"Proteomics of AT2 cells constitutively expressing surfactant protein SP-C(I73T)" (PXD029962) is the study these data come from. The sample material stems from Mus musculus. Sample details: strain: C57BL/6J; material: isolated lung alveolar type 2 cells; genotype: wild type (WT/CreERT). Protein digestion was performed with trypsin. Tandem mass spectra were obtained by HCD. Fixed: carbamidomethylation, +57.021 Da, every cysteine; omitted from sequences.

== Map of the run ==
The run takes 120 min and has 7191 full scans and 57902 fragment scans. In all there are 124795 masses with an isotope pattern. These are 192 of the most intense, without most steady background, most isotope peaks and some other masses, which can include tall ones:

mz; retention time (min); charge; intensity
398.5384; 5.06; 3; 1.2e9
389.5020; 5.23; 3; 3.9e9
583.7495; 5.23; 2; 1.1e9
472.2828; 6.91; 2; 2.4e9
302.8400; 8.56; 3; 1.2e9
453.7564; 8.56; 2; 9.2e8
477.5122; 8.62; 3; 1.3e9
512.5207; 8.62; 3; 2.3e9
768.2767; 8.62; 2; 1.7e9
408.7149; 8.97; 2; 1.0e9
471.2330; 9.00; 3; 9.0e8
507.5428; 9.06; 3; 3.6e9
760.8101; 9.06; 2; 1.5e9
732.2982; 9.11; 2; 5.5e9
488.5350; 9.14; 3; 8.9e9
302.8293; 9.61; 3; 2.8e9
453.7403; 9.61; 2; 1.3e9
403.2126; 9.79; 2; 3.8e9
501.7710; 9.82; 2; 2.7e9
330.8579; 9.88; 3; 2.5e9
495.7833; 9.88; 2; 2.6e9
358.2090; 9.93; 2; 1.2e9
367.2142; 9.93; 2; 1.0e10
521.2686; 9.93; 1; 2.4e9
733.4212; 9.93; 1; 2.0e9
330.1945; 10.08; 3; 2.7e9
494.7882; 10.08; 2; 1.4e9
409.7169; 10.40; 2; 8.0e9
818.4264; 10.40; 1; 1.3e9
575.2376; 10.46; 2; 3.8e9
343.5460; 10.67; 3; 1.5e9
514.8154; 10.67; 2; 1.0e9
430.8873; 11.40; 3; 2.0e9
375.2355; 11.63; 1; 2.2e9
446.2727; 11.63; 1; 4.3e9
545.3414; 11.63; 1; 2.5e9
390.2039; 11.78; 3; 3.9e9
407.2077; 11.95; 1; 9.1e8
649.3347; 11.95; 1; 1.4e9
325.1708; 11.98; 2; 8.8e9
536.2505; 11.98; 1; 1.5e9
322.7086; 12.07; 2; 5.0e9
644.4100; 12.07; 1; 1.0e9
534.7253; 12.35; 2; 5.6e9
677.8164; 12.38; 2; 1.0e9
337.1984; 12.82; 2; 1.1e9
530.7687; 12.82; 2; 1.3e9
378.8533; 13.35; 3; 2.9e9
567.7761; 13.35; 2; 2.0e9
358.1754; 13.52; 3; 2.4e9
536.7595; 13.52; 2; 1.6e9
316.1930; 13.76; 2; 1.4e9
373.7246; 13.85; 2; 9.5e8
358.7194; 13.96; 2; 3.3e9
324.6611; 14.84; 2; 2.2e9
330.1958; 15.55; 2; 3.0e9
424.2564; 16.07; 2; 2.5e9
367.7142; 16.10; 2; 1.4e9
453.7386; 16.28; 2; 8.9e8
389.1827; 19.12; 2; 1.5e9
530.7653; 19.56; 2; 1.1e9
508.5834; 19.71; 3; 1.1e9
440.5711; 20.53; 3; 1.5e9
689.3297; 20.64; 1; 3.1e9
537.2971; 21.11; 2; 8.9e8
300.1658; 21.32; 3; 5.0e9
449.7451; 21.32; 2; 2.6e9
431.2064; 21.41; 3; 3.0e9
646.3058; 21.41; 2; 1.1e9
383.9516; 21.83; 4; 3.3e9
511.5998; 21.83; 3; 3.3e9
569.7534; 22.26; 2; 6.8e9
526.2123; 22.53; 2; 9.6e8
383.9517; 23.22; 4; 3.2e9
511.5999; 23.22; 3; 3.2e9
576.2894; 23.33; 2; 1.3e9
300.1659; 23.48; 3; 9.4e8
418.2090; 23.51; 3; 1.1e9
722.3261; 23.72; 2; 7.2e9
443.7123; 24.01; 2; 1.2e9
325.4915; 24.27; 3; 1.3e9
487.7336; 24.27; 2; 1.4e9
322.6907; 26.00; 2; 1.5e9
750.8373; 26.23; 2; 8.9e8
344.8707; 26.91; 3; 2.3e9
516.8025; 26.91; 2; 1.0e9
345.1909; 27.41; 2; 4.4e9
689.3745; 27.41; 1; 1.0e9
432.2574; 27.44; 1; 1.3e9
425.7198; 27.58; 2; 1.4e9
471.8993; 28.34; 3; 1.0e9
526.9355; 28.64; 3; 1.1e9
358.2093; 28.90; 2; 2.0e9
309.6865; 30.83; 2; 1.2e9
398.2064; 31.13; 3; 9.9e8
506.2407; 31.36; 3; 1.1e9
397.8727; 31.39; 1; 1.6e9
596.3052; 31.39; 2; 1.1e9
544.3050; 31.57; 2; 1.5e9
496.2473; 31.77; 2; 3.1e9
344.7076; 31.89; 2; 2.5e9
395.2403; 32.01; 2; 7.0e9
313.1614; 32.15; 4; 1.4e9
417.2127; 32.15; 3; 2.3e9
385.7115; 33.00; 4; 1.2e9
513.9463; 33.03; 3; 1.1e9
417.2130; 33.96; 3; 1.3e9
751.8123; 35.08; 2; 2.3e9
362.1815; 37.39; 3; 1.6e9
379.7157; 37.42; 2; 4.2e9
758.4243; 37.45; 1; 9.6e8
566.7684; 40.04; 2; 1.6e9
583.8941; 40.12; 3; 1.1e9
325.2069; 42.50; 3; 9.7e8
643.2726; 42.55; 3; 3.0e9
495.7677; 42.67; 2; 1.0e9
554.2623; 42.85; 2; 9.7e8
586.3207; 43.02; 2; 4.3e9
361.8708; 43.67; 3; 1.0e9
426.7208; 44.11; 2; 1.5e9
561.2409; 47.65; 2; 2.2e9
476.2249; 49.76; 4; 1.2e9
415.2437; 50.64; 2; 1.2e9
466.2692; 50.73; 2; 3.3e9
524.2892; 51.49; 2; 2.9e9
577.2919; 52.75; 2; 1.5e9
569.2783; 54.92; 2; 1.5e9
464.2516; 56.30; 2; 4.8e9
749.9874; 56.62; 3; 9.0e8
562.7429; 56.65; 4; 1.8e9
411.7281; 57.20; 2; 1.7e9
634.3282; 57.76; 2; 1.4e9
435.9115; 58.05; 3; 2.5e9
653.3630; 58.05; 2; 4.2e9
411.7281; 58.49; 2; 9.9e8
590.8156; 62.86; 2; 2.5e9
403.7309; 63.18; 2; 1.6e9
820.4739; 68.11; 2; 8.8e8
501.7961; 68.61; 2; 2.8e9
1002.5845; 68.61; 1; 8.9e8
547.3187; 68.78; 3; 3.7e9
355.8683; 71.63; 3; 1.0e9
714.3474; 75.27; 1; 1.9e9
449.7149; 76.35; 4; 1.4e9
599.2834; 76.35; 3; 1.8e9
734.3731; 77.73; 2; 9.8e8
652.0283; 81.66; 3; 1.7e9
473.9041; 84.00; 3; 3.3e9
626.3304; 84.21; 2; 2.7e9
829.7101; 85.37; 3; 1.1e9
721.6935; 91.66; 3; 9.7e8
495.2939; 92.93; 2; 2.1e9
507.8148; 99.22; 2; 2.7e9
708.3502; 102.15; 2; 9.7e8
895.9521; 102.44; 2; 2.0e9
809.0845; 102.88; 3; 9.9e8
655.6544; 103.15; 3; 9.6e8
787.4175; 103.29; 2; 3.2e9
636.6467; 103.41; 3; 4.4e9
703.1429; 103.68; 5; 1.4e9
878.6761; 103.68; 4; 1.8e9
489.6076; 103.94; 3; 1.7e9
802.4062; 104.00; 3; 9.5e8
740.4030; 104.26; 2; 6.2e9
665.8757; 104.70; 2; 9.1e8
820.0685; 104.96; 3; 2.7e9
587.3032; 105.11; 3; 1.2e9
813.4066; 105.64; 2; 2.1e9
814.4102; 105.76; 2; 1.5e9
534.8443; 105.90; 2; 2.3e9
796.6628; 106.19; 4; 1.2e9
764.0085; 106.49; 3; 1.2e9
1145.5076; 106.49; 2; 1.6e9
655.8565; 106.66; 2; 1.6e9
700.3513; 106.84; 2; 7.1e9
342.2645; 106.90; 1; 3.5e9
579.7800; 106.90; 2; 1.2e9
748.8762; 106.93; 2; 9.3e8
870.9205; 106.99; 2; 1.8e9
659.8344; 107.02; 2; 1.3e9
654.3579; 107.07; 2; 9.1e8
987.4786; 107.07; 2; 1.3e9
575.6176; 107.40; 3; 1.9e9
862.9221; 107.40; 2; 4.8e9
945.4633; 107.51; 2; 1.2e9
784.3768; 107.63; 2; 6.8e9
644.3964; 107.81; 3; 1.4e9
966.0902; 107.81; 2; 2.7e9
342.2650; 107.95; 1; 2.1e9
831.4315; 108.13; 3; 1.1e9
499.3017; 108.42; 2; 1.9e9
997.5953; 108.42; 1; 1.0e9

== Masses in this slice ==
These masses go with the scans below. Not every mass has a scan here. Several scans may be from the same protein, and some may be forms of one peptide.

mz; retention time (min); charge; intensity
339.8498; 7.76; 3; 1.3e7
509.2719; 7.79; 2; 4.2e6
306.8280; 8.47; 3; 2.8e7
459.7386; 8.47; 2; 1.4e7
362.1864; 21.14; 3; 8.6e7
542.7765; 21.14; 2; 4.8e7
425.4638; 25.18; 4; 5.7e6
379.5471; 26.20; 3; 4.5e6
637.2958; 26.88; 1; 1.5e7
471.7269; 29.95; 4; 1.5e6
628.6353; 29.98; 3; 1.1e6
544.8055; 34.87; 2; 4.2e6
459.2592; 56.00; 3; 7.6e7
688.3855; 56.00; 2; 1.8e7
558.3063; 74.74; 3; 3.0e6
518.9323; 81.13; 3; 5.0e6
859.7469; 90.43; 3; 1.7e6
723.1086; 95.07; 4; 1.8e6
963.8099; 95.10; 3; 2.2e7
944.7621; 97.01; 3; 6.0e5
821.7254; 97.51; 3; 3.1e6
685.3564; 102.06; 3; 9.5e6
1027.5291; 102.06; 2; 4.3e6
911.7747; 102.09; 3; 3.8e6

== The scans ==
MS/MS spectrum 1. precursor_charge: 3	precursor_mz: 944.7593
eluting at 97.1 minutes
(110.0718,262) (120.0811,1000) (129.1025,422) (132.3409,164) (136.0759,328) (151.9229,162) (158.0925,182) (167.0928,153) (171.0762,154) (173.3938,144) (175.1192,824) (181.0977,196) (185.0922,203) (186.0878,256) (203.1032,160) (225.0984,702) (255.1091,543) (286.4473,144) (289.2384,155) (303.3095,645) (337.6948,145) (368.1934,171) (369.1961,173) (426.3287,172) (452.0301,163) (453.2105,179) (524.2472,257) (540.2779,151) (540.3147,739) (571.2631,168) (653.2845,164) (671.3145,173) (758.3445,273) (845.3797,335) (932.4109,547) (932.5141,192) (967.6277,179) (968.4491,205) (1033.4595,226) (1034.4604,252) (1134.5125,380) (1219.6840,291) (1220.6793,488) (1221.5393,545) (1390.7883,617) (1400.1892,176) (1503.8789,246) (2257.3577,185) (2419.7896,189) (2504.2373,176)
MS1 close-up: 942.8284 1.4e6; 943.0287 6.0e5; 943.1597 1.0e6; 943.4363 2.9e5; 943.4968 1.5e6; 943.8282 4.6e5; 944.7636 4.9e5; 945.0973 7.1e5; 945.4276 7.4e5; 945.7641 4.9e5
Peak annotations: 120.0811 -> immonium F | 175.1192 -> y1 | 225.0984 -> b2 | 932.4109 -> y8 | 1221.5393 -> y11 | 1134.5125 -> y10 | 845.3797 -> y7 | 136.0759 -> immonium Y | 758.3445 -> y6 | 110.0718 -> immonium H | 524.2472 -> y4 | 1034.4604 -> y9 13C | 1033.4595 -> y9 | 185.0922 -> internal-TT-H2O | 158.0925 -> y1-NH3 | 453.2105 -> y3 | 671.3145 -> y5 | 203.1032 -> internal-TT
Ranking:
1. SHTVTTTTSSFAENFSTTSSSFAYDR - 0.90
From: CKLF-like MARVEL transmembrane domain-containing protein 8 (Cmtm8, Q9CZR4)

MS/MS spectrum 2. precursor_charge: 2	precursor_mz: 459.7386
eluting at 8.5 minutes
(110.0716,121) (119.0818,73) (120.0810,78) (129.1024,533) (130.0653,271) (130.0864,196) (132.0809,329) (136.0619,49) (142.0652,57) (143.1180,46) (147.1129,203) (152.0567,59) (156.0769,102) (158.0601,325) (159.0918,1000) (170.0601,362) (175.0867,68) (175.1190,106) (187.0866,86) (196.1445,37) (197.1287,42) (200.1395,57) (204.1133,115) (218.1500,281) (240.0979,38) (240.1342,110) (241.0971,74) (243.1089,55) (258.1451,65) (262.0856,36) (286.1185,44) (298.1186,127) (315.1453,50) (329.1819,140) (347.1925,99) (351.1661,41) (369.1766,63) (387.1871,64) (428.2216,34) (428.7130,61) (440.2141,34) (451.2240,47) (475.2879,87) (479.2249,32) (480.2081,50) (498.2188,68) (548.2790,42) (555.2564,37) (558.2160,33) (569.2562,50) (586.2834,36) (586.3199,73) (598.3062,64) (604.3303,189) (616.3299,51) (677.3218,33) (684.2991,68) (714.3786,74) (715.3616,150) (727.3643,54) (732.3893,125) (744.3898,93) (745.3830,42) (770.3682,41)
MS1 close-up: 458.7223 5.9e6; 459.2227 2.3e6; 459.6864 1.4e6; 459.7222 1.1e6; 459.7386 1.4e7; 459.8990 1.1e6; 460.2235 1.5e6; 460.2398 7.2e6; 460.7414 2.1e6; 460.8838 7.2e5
Peak annotations: 159.0918 -> immonium W | 129.1024 -> y1-H2O | 218.1500 -> y2 | 147.1129 -> y1 | 130.0864 -> y1-NH3 | 604.3303 -> y5 | 715.3616 -> y6-NH3 | 329.1819 -> y3-H2O | 298.1186 -> b2-NH3 | 732.3893 -> y6 | 240.1342 -> internal-EK-H2O | 347.1925 -> y3 | 475.2879 -> y4 | 714.3786 -> y6-H2O | 586.3199 -> y5-H2O | 684.2991 -> b5-NH3 | 258.1451 -> internal-EK | 387.1871 -> internal-EKE | 369.1766 -> internal-EKE-H2O | 200.1395 -> y2-H2O | 315.1453 -> b2 | 451.2240 -> precursor-NH3++ | 351.1661 -> b5++ | 555.2564 -> b4-NH3
Ranking:
1. WQEKEAK - 0.99
From: Indolethylamine N-methyltransferase (Inmt, P40936)

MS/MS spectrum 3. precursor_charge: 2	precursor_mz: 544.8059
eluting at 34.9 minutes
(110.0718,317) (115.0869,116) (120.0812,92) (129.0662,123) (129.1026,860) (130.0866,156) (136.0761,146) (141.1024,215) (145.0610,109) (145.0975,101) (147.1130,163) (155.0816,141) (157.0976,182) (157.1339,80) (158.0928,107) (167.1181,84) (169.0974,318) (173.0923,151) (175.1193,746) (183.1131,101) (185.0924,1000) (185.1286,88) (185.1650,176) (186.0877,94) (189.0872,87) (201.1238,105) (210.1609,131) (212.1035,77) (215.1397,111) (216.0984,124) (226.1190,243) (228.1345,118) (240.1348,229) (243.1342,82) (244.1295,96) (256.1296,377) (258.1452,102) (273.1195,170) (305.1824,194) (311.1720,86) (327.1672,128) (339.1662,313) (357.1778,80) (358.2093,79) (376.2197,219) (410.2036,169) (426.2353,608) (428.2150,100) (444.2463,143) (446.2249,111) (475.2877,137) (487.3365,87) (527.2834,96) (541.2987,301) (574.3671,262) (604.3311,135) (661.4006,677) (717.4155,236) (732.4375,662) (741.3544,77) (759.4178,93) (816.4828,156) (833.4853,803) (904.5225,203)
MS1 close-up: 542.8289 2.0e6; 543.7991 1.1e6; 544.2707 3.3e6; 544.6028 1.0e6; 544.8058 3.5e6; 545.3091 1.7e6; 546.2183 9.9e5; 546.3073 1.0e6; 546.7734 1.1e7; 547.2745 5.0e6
Peak annotations: 185.0924 -> b2 | 833.4853 -> y8 | 175.1193 -> y1 | 661.4006 -> y6 | 732.4375 -> y7 | 256.1296 -> b3 | 339.1662 -> b4-H2O | 574.3671 -> y5 | 226.1190 -> internal-AAT-H2O | 904.5225 -> y9 | 157.0976 -> a2 | 410.2036 -> b5-H2O | 173.0923 -> internal-AT | 155.0816 -> internal-AT-H2O | 228.1345 -> a3 | 158.0928 -> y1-NH3 | 145.0975 -> internal-AT-CO | 428.2150 -> b5 | 244.1295 -> internal-AAT | 185.1286 -> internal-AL | 487.3365 -> y4 | 357.1778 -> b4 | 157.1339 -> internal-AL-CO | 358.2093 -> y7-NH3++
Ranking:
1. [Acetyl]-AAATASSALKR - 0.99
From: Conserved oligomeric Golgi complex subunit 1 (Cog1, Q9Z160)

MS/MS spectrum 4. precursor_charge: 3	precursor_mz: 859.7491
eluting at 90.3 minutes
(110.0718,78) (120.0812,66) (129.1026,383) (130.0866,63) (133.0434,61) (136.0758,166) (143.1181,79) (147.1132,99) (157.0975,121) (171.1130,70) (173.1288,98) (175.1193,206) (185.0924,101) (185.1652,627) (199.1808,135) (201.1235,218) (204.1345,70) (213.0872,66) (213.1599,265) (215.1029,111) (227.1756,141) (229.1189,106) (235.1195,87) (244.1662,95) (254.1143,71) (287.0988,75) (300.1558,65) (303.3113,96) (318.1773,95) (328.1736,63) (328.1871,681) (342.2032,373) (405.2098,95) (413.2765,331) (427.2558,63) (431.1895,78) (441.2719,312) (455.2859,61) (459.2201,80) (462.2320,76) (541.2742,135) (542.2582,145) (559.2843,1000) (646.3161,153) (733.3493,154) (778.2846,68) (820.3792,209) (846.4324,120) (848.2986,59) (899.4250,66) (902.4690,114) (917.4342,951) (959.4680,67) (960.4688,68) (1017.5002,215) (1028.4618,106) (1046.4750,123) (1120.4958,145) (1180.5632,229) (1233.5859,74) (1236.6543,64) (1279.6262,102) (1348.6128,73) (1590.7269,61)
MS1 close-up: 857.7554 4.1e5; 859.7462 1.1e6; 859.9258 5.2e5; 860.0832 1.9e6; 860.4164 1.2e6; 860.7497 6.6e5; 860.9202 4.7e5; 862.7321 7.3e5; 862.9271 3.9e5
Peak annotations: 559.2843 -> y6 | 917.4342 -> y10 | 328.1871 -> b3 | 185.1652 -> a2 | 129.1026 -> y1-H2O | 342.2032 -> internal-DII | 413.2765 -> a4 | 441.2719 -> b4 | 213.1599 -> b2 | 201.1235 -> internal-SL | 820.3792 -> y9 | 733.3493 -> y8 | 646.3161 -> y7 | 542.2582 -> y6-NH3 | 227.1756 -> internal-II | 541.2742 -> y6-H2O | 199.1808 -> internal-II-CO | 1046.4750 -> y11 | 157.0975 -> internal-PS-CO | 215.1029 -> internal-VD | 1028.4618 -> y11-H2O | 229.1189 -> internal-DI | 185.0924 -> internal-PS | 147.1132 -> y1 | 173.1288 -> internal-SL-CO | 318.1773 -> y3 | 405.2098 -> y4 | 459.2201 -> y10++ | 462.2320 -> y5 | 204.1345 -> y2 | 899.4250 -> y10-H2O | 130.0866 -> y1-NH3 | 133.0434 -> immonium C(cam)
Ranking:
1. LVDIICDKMNESLEPSSSPGSNGK - 0.99
From: Ras-related protein Rab-3D (Rab3d, P35276)

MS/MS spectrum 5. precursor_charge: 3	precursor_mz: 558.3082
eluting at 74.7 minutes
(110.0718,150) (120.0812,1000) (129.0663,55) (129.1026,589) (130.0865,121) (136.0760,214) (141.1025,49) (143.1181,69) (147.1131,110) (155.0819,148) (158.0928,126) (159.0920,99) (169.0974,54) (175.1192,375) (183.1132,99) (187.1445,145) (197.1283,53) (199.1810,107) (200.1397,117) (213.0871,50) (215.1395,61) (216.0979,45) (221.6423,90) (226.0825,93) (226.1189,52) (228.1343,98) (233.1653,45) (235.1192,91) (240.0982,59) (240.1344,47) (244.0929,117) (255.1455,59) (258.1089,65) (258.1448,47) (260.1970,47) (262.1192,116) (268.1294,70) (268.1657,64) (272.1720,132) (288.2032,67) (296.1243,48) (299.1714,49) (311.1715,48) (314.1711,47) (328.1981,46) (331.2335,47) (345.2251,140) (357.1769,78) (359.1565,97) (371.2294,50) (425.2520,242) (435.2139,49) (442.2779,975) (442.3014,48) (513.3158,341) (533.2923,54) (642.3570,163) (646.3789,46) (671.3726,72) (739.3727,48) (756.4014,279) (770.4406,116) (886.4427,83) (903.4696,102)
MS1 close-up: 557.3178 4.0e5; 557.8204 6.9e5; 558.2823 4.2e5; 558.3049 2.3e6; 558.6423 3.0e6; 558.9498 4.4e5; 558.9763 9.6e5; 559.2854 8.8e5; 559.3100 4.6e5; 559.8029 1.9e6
Peak annotations: 120.0812 -> immonium F | 442.2779 -> y4 | 175.1192 -> y1 | 513.3158 -> y5 | 756.4014 -> y7 | 425.2520 -> y4-NH3 | 642.3570 -> y6 | 155.0819 -> internal-PG | 187.1445 -> internal-LT-CO | 345.2251 -> y3 | 158.0928 -> y1-NH3 | 200.1397 -> b2 | 244.0929 -> internal-NE | 770.4406 -> b7 | 262.1192 -> internal-FN | 903.4696 -> y8 | 183.1132 -> b2-NH3 | 228.1343 -> internal-QV | 359.1565 -> internal-TEQ | 226.0825 -> internal-NE-H2O | 221.6423 -> y4++ | 886.4427 -> y8-NH3 | 357.1769 -> internal-EQV | 671.3726 -> b6 | 288.2032 -> y2 | 258.1089 -> internal-EQ | 268.1657 -> internal-PGI | 215.1395 -> internal-LT | 240.0982 -> internal-EQ-H2O | 169.0974 -> internal-AP | 197.1283 -> internal-LT-H2O | 226.1189 -> internal-APG | 141.1025 -> internal-AP-CO | 739.3727 -> y7-NH3 | 328.1981 -> y3-NH3 | 216.0979 -> internal-NE-CO
Ranking:
1. AKLTEQVFNEAPGIR - 0.98
From: Alanine aminotransferase 1 (Gpt, Q8QZR5)

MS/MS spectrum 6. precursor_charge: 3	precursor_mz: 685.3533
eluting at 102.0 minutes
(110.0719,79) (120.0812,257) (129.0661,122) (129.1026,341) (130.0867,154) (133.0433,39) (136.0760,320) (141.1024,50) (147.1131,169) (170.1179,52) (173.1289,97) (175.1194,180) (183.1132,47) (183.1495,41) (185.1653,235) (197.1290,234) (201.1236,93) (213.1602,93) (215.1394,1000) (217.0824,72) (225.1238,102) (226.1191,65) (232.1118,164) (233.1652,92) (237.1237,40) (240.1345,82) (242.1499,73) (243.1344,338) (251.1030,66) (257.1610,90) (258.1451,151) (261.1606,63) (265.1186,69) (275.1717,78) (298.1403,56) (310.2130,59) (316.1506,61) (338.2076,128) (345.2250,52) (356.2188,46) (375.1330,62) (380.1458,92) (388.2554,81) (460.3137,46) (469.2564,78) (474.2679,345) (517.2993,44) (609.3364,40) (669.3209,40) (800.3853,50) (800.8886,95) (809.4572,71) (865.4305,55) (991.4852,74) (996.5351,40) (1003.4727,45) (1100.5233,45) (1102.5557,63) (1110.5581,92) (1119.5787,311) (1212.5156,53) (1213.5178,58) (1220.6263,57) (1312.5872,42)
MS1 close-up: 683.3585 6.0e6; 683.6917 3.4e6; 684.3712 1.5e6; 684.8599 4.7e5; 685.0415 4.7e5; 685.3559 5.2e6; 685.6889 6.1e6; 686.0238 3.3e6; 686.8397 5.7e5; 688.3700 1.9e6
Peak annotations: 215.1394 -> a2 | 129.1026 -> y1-H2O | 243.1344 -> b2 | 136.0760 -> immonium Y | 1119.5787 -> y9 | 185.1653 -> internal-IV-CO | 147.1131 -> y1 | 130.0867 -> y1-NH3 | 258.1451 -> y2-NH3 | 338.2076 -> b3-H2O | 225.1238 -> b2-H2O | 173.1289 -> internal-VT-CO | 800.8886 -> y13++ 13C | 213.1602 -> internal-IV | 201.1236 -> internal-VT | 380.1458 -> internal-TDY | 257.1610 -> y2-H2O | 388.2554 -> y3 | 275.1717 -> y2 | 242.1499 -> internal-LQ | 217.0824 -> internal-TD | 265.1186 -> internal-YT | 226.1191 -> internal-PQ | 1102.5557 -> y9-NH3 | 316.1506 -> internal-VTD | 1220.6263 -> y10 | 298.1403 -> internal-VTD-H2O | 800.3853 -> y13++ | 183.1132 -> internal-VT-H2O | 356.2188 -> b3 | 237.1237 -> internal-YT-CO
Ranking:
1. EIIVTDYTPQNLQELQK, carrying a sodium ion in place of a proton (+21.982 Da) at an undetermined site - 0.90
From: Indolethylamine N-methyltransferase (Inmt, P40936)

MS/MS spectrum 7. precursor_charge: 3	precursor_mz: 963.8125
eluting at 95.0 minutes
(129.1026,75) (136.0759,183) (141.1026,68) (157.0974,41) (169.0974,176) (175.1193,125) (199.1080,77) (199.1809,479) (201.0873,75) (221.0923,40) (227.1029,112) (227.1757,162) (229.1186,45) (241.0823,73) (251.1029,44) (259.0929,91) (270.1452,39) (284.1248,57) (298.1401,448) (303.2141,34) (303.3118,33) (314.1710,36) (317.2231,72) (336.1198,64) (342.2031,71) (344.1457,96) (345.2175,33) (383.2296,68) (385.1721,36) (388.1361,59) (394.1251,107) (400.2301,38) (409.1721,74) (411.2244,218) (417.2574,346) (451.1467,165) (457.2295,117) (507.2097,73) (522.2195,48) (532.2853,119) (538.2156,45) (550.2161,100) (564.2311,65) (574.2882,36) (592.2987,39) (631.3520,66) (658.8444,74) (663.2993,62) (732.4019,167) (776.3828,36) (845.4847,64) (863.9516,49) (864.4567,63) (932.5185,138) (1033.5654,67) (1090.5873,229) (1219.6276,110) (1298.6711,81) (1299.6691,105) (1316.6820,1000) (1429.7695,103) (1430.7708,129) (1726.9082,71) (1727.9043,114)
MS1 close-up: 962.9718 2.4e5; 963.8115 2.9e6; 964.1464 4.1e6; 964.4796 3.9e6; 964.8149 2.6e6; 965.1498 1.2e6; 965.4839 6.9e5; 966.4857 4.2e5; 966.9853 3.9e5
Peak annotations: 1316.6820 -> y12 | 199.1809 -> a2 | 298.1401 -> internal-EPA | 417.2574 -> y3 | 1090.5873 -> y10 | 411.2244 -> internal-PAEL | 136.0759 -> immonium Y | 169.0974 -> internal-PA | 732.4019 -> y6 | 451.1467 -> internal-DDYG | 227.1757 -> b2 | 932.5185 -> y8 | 1430.7708 -> y13 13C | 175.1193 -> y1 | 532.2853 -> y4 | 457.2295 -> b4 | 1727.9043 -> y16 13C | 227.1029 -> internal-EP | 1219.6276 -> y11 | 394.1251 -> internal-DDY | 1299.6691 -> y12-H2O 13C | 1429.7695 -> y13 | 344.1457 -> internal-IDD | 259.0929 -> internal-EE | 1298.6711 -> y12-H2O | 199.1080 -> internal-EP-CO | 129.1026 -> internal-GV-CO | 201.0873 -> internal-AE | 658.8444 -> y12++ | 241.0823 -> internal-EE-H2O | 507.2097 -> internal-IDDY | 342.2031 -> b3 | 1726.9082 -> y16 | 141.1026 -> internal-PA-CO | 1033.5654 -> y9 | 631.3520 -> y5 | 336.1198 -> internal-DYG | 845.4847 -> y7 | 864.4567 -> y16++ 13C | 388.1361 -> internal-EEE | 284.1248 -> internal-PEG | 863.9516 -> y16++ | 229.1186 -> internal-ID | 157.0974 -> internal-GV | 221.0923 -> internal-YG | 400.2301 -> y3-NH3 | 776.3828 -> b7 | 314.1710 -> internal-AEL | 385.1721 -> internal-PEGT | 303.2141 -> y2
Ranking:
1. LIDDYGVEEEPAELPEGTSLTVDNKR - 0.99
From: Transcriptional activator protein Pur-alpha (Pura, P42669)

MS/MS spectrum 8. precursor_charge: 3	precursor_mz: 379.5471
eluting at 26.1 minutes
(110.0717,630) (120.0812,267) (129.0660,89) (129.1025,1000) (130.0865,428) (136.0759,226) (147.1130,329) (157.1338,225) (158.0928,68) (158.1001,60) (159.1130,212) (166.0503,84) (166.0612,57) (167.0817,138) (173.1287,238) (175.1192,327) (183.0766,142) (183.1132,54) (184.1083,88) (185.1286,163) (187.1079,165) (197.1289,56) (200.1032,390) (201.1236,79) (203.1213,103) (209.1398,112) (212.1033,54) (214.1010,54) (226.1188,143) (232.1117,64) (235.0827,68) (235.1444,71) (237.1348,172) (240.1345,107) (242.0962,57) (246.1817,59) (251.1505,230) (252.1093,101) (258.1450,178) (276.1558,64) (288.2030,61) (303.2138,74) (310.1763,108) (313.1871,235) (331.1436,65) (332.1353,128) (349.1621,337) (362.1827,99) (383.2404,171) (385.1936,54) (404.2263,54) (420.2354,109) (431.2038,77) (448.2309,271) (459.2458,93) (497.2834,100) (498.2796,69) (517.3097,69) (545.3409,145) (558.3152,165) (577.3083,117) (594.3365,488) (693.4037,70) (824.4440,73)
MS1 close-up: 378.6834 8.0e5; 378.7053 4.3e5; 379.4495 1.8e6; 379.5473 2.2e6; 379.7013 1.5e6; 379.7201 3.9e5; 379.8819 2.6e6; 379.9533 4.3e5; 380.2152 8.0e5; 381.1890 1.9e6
Peak annotations: 129.1025 -> y1-H2O | 110.0717 -> immonium H | 594.3365 -> y5 | 130.0865 -> y1-NH3 | 349.1621 -> internal-PNH | 147.1130 -> y1 | 448.2309 -> internal-VPNH | 313.1871 -> b3 | 157.1338 -> a2 | 383.2404 -> y3 | 185.1286 -> b2 | 577.3083 -> y5-NH3 | 497.2834 -> y4 | 824.4440 -> y7 | 693.4037 -> y6 | 331.1436 -> internal-AQM | 246.1817 -> y2
Ranking:
1. IAQMVPNHVK - 0.99
From: Epoxide hydrolase 1 (Ephx1, Q9D379)

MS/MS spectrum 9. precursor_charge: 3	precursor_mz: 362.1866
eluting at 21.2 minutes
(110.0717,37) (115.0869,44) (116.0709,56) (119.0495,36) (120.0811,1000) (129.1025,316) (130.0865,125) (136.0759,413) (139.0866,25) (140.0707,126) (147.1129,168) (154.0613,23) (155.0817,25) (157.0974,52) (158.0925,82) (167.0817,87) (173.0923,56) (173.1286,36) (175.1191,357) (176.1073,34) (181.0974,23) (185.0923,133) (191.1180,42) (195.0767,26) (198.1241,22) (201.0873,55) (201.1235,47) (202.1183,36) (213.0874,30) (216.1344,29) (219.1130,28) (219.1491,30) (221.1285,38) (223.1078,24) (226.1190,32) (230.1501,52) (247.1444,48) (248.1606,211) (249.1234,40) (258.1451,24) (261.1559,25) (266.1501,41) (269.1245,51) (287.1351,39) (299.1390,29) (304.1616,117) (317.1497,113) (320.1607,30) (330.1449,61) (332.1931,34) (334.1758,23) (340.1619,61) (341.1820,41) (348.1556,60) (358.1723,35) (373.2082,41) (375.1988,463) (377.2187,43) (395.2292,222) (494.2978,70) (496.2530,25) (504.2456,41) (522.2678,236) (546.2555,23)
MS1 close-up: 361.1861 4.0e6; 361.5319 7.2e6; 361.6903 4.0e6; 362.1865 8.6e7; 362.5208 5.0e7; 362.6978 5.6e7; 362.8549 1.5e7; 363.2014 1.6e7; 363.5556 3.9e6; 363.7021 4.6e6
Peak annotations: 120.0811 -> immonium F | 375.1988 -> y3 | 136.0759 -> immonium Y | 175.1191 -> y1 | 522.2678 -> y4 | 185.0923 -> internal-PS | 304.1616 -> y2 | 167.0817 -> internal-PS-H2O | 158.0925 -> y1-NH3 | 330.1449 -> internal-PSY-H2O | 348.1556 -> internal-PSY | 173.0923 -> internal-AE-CO | 201.0873 -> internal-AE | 157.0974 -> b3++ | 191.1180 -> internal-FA-CO | 287.1351 -> y2-NH3 | 358.1723 -> y3-NH3 | 216.1344 -> b2 | 219.1130 -> internal-FA | 546.2555 -> b5-NH3 | 198.1241 -> b2-H2O
Ranking:
1. SKPSYFAER - 0.98
From: Annexin A4 (Anxa4, P97429)

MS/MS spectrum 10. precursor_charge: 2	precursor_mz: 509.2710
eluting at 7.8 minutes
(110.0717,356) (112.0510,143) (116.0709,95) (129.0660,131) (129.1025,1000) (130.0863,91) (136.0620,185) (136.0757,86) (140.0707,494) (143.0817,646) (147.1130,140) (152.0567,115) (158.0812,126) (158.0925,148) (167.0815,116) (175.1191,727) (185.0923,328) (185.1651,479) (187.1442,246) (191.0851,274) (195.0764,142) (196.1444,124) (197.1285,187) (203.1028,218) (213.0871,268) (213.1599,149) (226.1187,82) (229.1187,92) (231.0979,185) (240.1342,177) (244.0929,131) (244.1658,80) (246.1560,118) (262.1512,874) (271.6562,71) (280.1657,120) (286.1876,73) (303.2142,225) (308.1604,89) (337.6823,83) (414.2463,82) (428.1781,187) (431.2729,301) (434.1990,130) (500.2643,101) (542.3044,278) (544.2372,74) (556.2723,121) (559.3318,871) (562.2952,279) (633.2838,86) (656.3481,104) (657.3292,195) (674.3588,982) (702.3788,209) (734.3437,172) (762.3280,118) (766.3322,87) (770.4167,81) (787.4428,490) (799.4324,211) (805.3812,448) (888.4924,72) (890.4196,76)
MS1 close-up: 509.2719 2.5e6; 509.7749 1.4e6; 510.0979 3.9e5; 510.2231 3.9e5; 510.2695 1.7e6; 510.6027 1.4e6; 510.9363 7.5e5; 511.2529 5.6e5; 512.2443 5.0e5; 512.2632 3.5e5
Peak annotations: 262.1512 -> y2 | 175.1191 -> y1 | 185.1651 -> a2 | 805.3812 -> y8 | 562.2952 -> y5 | 734.3437 -> y7 | 213.1599 -> b2 | 158.0925 -> y1-NH3 | 244.0929 -> internal-AGD | 434.1990 -> y4 | 500.2643 -> precursor-H2O++
Ranking:
1. VLAGDKGDSR - 0.95
From: TRAF3-interacting protein 1 (Traf3ip1, Q149C2)
Likely also present: ETLDQQKR, 2+, precursor 509.27. Ions: 231.0979 -> b2 | 303.2142 -> y2 | 431.2729 -> y3 | 559.3318 -> y4 | 674.3588 -> y5 | 787.4428 -> y6 | 888.4924 -> y7

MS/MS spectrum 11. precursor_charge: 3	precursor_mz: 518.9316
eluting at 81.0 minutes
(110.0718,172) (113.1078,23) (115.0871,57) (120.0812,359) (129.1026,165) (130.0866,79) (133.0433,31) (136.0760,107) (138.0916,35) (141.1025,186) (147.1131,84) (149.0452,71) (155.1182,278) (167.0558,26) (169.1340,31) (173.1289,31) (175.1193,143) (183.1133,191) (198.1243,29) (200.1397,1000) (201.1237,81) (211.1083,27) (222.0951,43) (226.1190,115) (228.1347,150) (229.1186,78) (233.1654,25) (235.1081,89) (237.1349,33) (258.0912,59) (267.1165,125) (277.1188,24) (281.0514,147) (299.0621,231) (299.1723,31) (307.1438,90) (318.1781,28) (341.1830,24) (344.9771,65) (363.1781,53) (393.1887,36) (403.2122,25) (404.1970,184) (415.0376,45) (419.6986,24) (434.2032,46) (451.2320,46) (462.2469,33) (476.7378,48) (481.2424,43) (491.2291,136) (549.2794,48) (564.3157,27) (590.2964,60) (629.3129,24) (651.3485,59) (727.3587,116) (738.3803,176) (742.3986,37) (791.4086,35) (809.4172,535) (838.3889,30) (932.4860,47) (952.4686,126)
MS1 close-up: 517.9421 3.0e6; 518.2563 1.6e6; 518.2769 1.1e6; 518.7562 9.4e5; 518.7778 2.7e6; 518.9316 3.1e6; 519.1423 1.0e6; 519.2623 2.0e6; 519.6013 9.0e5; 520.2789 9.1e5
Peak annotations: 200.1397 -> a2 | 120.0812 -> immonium F | 404.1970 -> y3 | 110.0718 -> immonium H | 129.1026 -> y1-H2O | 228.1347 -> b2 | 491.2291 -> y4 | 952.4686 -> y8 | 727.3587 -> y6 | 226.1190 -> internal-PQ | 307.1438 -> y2 | 147.1131 -> y1 | 201.1237 -> internal-LD-CO | 130.0866 -> y1-NH3 | 229.1186 -> internal-LD | 590.2964 -> y5 | 258.0912 -> internal-PC | 363.1781 -> internal-PQH | 549.2794 -> internal-PQHVS | 476.7378 -> y8++ | 462.2469 -> internal-PQHV | 237.1349 -> internal-HV | 133.0433 -> immonium C(cam) | 838.3889 -> y7-NH3 | 198.1243 -> internal-PQ-CO | 211.1083 -> b2-NH3 | 419.6986 -> y7-NH3++
Ranking:
1. NILDFPQHVSPCK - 0.99
From: Thimet oligopeptidase (Thop1, Q8C1A5)
Likely also present: NIASSIFER, 2+, precursor 518.78. Ions: 175.1193 -> y1 | 299.1723 -> b3 | 451.2320 -> y3 | 564.3157 -> y4 | 651.3485 -> y5 | 738.3803 -> y6 | 809.4172 -> y7

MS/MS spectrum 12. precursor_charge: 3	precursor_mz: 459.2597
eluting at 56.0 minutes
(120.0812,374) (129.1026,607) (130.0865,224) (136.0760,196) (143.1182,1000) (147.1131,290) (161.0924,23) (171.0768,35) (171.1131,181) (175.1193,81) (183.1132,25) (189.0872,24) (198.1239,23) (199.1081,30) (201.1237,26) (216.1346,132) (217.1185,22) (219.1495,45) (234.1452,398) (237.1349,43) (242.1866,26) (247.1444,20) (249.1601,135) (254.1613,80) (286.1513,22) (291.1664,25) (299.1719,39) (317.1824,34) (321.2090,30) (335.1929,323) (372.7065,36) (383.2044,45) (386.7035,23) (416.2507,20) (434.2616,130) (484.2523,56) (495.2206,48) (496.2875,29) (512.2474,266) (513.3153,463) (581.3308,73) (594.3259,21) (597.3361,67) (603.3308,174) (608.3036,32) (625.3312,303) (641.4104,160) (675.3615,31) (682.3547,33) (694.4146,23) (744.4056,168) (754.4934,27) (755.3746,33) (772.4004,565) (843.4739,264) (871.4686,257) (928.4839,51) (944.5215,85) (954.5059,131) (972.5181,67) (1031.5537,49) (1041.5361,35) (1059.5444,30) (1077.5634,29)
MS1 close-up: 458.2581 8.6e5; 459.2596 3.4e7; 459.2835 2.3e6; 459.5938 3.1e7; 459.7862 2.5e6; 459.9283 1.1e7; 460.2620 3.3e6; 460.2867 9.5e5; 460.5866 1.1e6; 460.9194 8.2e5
Peak annotations: 143.1182 -> a2 | 129.1026 -> y1-H2O | 772.4004 -> internal-PREELF | 234.1452 -> y2 | 120.0812 -> immonium F | 335.1929 -> y3 | 625.3312 -> internal-PREEL | 147.1131 -> y1 | 512.2474 -> internal-PREE | 130.0865 -> y1-NH3 | 171.1131 -> b2 | 603.3308 -> y10++ | 216.1346 -> y2-H2O | 434.2616 -> y4 | 254.1613 -> internal-PR | 581.3308 -> y5 | 383.2044 -> internal-PRE | 219.1495 -> internal-FV-CO | 171.0768 -> internal-TS-H2O | 317.1824 -> y3-H2O | 682.3547 -> b6 | 201.1237 -> internal-VT | 183.1132 -> internal-VT-H2O | 291.1664 -> y5++ | 189.0872 -> internal-TS | 161.0924 -> internal-TS-CO | 694.4146 -> y6 | 286.1513 -> internal-RE | 217.1185 -> y2-NH3 | 594.3259 -> y10-H2O++ | 416.2507 -> y4-H2O | 247.1444 -> internal-FV
Ranking:
1. AVPREELFVTSK - 0.99
From: Aldo-keto reductase family 1 member A1 (Akr1a1, Q9JII6)

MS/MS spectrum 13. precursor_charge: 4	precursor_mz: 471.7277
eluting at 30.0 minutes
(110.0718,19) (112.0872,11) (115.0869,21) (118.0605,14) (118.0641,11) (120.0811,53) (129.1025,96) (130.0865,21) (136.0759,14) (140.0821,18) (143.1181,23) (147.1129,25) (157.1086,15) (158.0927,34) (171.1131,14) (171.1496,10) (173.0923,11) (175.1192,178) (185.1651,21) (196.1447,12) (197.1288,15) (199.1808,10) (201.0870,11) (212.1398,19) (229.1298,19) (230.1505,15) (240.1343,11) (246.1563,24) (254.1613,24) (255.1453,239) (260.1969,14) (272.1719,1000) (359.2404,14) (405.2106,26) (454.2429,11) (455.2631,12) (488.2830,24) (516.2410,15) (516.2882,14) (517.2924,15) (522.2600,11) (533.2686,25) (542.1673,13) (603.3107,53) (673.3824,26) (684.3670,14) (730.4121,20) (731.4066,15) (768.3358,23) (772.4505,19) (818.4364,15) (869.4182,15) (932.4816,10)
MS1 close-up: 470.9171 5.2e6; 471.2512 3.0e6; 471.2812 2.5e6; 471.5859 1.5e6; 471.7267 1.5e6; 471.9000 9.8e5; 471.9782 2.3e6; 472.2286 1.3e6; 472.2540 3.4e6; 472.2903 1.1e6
Peak annotations: 175.1192 -> y1 | 120.0811 -> immonium F | 603.3107 -> y5 | 158.0927 -> y1-NH3 | 405.2106 -> b3 | 246.1563 -> y2 | 488.2830 -> y4 | 229.1298 -> y2-NH3 | 731.4066 -> y6 | 818.4364 -> y7 | 157.1086 -> y1-H2O | 359.2404 -> y3 | 522.2600 -> y9-H2O++ | 112.0872 -> immonium R-NH3 | 932.4816 -> y8
Ranking:
1. FKEGTEMENSKDELAR - 0.99
From: Nucleotide exchange factor SIL1 (Sil1, Q9EPK6)

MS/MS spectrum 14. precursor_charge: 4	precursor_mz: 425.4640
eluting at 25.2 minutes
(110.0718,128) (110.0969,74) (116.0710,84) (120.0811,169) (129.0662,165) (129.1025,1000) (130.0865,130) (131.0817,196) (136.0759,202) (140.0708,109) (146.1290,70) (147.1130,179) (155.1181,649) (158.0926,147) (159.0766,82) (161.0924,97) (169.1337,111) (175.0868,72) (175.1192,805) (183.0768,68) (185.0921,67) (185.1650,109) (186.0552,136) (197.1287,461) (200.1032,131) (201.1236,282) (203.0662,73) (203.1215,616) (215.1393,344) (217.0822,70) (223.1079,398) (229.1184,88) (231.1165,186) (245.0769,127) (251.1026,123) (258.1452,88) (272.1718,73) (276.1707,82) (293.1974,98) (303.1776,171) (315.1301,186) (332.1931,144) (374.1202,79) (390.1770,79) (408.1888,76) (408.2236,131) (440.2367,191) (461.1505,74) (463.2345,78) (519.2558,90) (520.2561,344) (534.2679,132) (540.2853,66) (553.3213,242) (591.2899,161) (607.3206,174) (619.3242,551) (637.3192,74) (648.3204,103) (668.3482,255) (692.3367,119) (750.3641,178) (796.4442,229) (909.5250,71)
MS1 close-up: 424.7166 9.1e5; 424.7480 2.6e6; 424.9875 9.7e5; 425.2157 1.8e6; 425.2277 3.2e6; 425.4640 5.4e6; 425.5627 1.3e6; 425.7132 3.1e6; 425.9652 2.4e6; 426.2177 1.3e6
Peak annotations: 175.1192 -> y1 | 201.1236 -> a2 | 668.3482 -> y5 | 553.3213 -> y4 | 796.4442 -> y6 | 440.2367 -> y3 | 303.1776 -> y2 | 158.0926 -> y1-NH3 | 110.0718 -> immonium H | 229.1184 -> b2 | 374.1202 -> internal-DEE | 461.1505 -> internal-SDEE | 909.5250 -> y7
Ranking:
1. VETSDEEIKDLHQR - 0.99
From: Epoxide hydrolase 1 (Ephx1, Q9D379)

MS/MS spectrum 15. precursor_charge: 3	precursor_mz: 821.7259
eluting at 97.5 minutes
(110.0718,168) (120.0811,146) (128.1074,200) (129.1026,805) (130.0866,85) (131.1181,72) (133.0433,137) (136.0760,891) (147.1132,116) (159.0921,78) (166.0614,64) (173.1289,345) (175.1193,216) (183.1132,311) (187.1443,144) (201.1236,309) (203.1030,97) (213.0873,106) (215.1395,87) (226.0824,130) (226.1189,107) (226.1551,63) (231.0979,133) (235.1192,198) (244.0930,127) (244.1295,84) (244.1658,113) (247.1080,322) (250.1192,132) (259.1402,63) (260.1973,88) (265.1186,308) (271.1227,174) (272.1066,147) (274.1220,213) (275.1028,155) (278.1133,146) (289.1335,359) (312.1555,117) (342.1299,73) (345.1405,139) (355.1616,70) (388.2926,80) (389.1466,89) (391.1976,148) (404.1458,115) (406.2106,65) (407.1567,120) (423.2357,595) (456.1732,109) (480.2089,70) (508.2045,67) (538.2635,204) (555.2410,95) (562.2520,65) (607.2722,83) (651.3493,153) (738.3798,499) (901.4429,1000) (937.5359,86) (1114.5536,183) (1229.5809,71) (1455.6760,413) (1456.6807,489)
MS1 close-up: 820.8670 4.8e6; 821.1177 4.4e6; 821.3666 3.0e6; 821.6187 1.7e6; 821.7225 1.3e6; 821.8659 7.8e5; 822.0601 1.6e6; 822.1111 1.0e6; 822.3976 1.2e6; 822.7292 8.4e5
Peak annotations: 901.4429 -> y7 | 136.0760 -> immonium Y | 423.2357 -> y3 | 738.3798 -> y6 | 1456.6807 -> y12 13C | 1455.6760 -> y12 | 289.1335 -> internal-CK | 173.1289 -> a2 | 183.1132 -> b2-H2O | 201.1236 -> b2 | 175.1193 -> y1 | 274.1220 -> internal-LC | 538.2635 -> y4 | 1114.5536 -> y9 | 651.3493 -> y5 | 391.1976 -> internal-NYL | 120.0811 -> immonium F | 278.1133 -> internal-NY | 345.1405 -> internal-TEN | 133.0433 -> immonium C(cam) | 231.0979 -> internal-TE | 250.1192 -> internal-NY-CO | 226.0824 -> internal-EN-H2O | 244.0930 -> internal-EN | 407.1567 -> internal-ENY | 312.1555 -> b3-H2O | 456.1732 -> internal-PEDN | 213.0873 -> internal-TE-H2O | 203.1030 -> internal-TE-CO | 555.2410 -> internal-PEDNV | 389.1466 -> internal-ENY-H2O | 607.2722 -> b5 | 342.1299 -> internal-PED | 1229.5809 -> y10 | 508.2045 -> internal-TENY | 406.2106 -> y3-NH3 | 226.1551 -> internal-KP | 259.1402 -> y2-NH3
Ranking:
1. VTENYLCKPEDNVYSIDFTR - 0.99
From: Protein unc-119 homolog B (Unc119b, Q8C4B4)

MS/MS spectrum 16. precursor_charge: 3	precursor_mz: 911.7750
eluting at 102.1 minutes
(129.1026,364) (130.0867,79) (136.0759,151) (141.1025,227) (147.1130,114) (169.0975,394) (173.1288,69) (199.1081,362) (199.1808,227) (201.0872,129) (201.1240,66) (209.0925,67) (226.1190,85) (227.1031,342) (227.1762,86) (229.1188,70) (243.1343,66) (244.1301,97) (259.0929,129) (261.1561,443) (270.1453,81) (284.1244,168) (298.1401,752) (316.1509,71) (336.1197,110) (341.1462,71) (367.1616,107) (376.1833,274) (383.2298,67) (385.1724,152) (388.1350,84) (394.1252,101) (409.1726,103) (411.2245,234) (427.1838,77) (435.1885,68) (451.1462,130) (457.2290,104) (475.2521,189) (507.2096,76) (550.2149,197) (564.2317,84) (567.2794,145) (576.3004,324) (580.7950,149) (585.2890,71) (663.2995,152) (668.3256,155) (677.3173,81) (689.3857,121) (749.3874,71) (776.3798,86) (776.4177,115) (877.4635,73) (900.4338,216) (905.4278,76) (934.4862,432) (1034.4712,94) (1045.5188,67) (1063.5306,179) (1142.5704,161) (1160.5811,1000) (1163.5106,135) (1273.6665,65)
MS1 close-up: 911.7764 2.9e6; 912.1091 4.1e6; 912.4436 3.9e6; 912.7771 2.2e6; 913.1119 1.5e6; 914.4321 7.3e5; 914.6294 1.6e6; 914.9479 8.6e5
Compared with scan 7, the neutral mass is about 156.11 Da lighter. The peaks in common include scan 7's b2, b4 and b7. Moved by the same mass: that scan's y4 to 376.1833 (y3 here), y6 to 576.3004 (y5 here), y7 to 689.3857 (y6 here), y8 to 776.4177 (y7 here), y9 to 877.4635 (y8 here).
Peak annotations: 1160.5811 -> y11 | 298.1401 -> internal-EPA | 261.1561 -> y2 | 934.4862 -> y9 | 169.0975 -> internal-PA | 129.1026 -> y1-H2O | 199.1081 -> internal-EP-CO | 227.1031 -> internal-EP | 576.3004 -> y5 | 376.1833 -> y3 | 411.2245 -> internal-PAEL | 199.1808 -> a2 | 141.1025 -> internal-PA-CO | 475.2521 -> y4 | 1063.5306 -> y10 | 284.1244 -> internal-PEG | 1142.5704 -> y11-H2O | 385.1724 -> internal-PEGT | 136.0759 -> immonium Y | 580.7950 -> y11++ | 1163.5106 -> b10 | 451.1462 -> internal-DDYG | 259.0929 -> internal-EE | 201.0872 -> internal-AE | 689.3857 -> y6 | 776.4177 -> y7 | 147.1130 -> y1 | 336.1197 -> internal-DYG | 457.2290 -> b4 | 394.1252 -> internal-DDY | 244.1301 -> y2-NH3 | 1034.4712 -> b9 | 227.1762 -> b2 | 776.3798 -> b7 | 388.1350 -> internal-EEE | 677.3173 -> b6 | 130.0867 -> y1-NH3 | 427.1838 -> internal-EEPA | 507.2096 -> internal-IDDY | 905.4278 -> b8 | 877.4635 -> y8 | 585.2890 -> internal-PEGTSL | 316.1509 -> internal-TVD | 229.1188 -> internal-ID | 173.1288 -> internal-SL-CO | 435.1885 -> internal-DYGV | 1045.5188 -> y10-H2O | 209.0925 -> internal-EP-H2O | 243.1343 -> internal-EL | 201.1240 -> internal-SL | 1273.6665 -> y12
Ranking:
1. LIDDYGVEEEPAELPEGTSLTVDNK - 0.99
From: Transcriptional activator protein Pur-alpha (Pura, P42669)

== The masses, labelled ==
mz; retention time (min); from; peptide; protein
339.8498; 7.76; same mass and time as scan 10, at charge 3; VLAGDKGDSR; Traf3ip1
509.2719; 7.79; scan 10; VLAGDKGDSR; Traf3ip1
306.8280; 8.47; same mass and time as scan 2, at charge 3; WQEKEAK; Inmt
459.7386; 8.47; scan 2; WQEKEAK; Inmt
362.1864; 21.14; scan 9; SKPSYFAER; Anxa4
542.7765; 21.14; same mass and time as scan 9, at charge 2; SKPSYFAER; Anxa4
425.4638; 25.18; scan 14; VETSDEEIKDLHQR; Ephx1
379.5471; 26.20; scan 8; IAQMVPNHVK; Ephx1
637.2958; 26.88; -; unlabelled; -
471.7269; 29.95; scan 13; FKEGTEMENSKDELAR; Sil1
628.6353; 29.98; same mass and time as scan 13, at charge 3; FKEGTEMENSKDELAR; Sil1
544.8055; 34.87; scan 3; [Acetyl]-AAATASSALKR; Cog1
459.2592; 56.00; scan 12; AVPREELFVTSK; Akr1a1
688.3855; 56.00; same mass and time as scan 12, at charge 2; AVPREELFVTSK; Akr1a1
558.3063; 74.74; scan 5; AKLTEQVFNEAPGIR; Gpt
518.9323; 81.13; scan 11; NILDFPQHVSPCK; Thop1
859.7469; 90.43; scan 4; LVDIICDKMNESLEPSSSPGSNGK; Rab3d
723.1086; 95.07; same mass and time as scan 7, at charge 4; LIDDYGVEEEPAELPEGTSLTVDNKR; Pura
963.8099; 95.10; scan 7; LIDDYGVEEEPAELPEGTSLTVDNKR; Pura
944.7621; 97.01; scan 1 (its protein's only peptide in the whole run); SHTVTTTTSSFAENFSTTSSSFAYDR; Cmtm8 (rests on one peptide)
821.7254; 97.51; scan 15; VTENYLCKPEDNVYSIDFTR; Unc119b
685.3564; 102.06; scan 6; EIIVTDYTPQNLQELQK, carrying a sodium ion in place of a proton (+21.982 Da) at an undetermined site; Inmt
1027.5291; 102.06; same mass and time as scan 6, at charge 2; EIIVTDYTPQNLQELQK and a sodium ion in place of a proton (+21.982 Da), position not fixed by the fragments; Inmt
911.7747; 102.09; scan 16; LIDDYGVEEEPAELPEGTSLTVDNK; Pura

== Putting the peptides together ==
- Scans 2 and 6: 2 peptides of Indolethylamine N-methyltransferase (Inmt, P40936). These scans cover residues 81-97 and 125-131 of its 264 residues.
- Scans 7 and 16: 2 peptides of Transcriptional activator protein Pur-alpha (Pura, P42669). These scans cover residues 204-229 of its 321 residues.
- Scans 8 and 14: 2 peptides of Epoxide hydrolase 1 (Ephx1, Q9D379). These scans cover residues 53-66 and 235-244 of its 455 residues.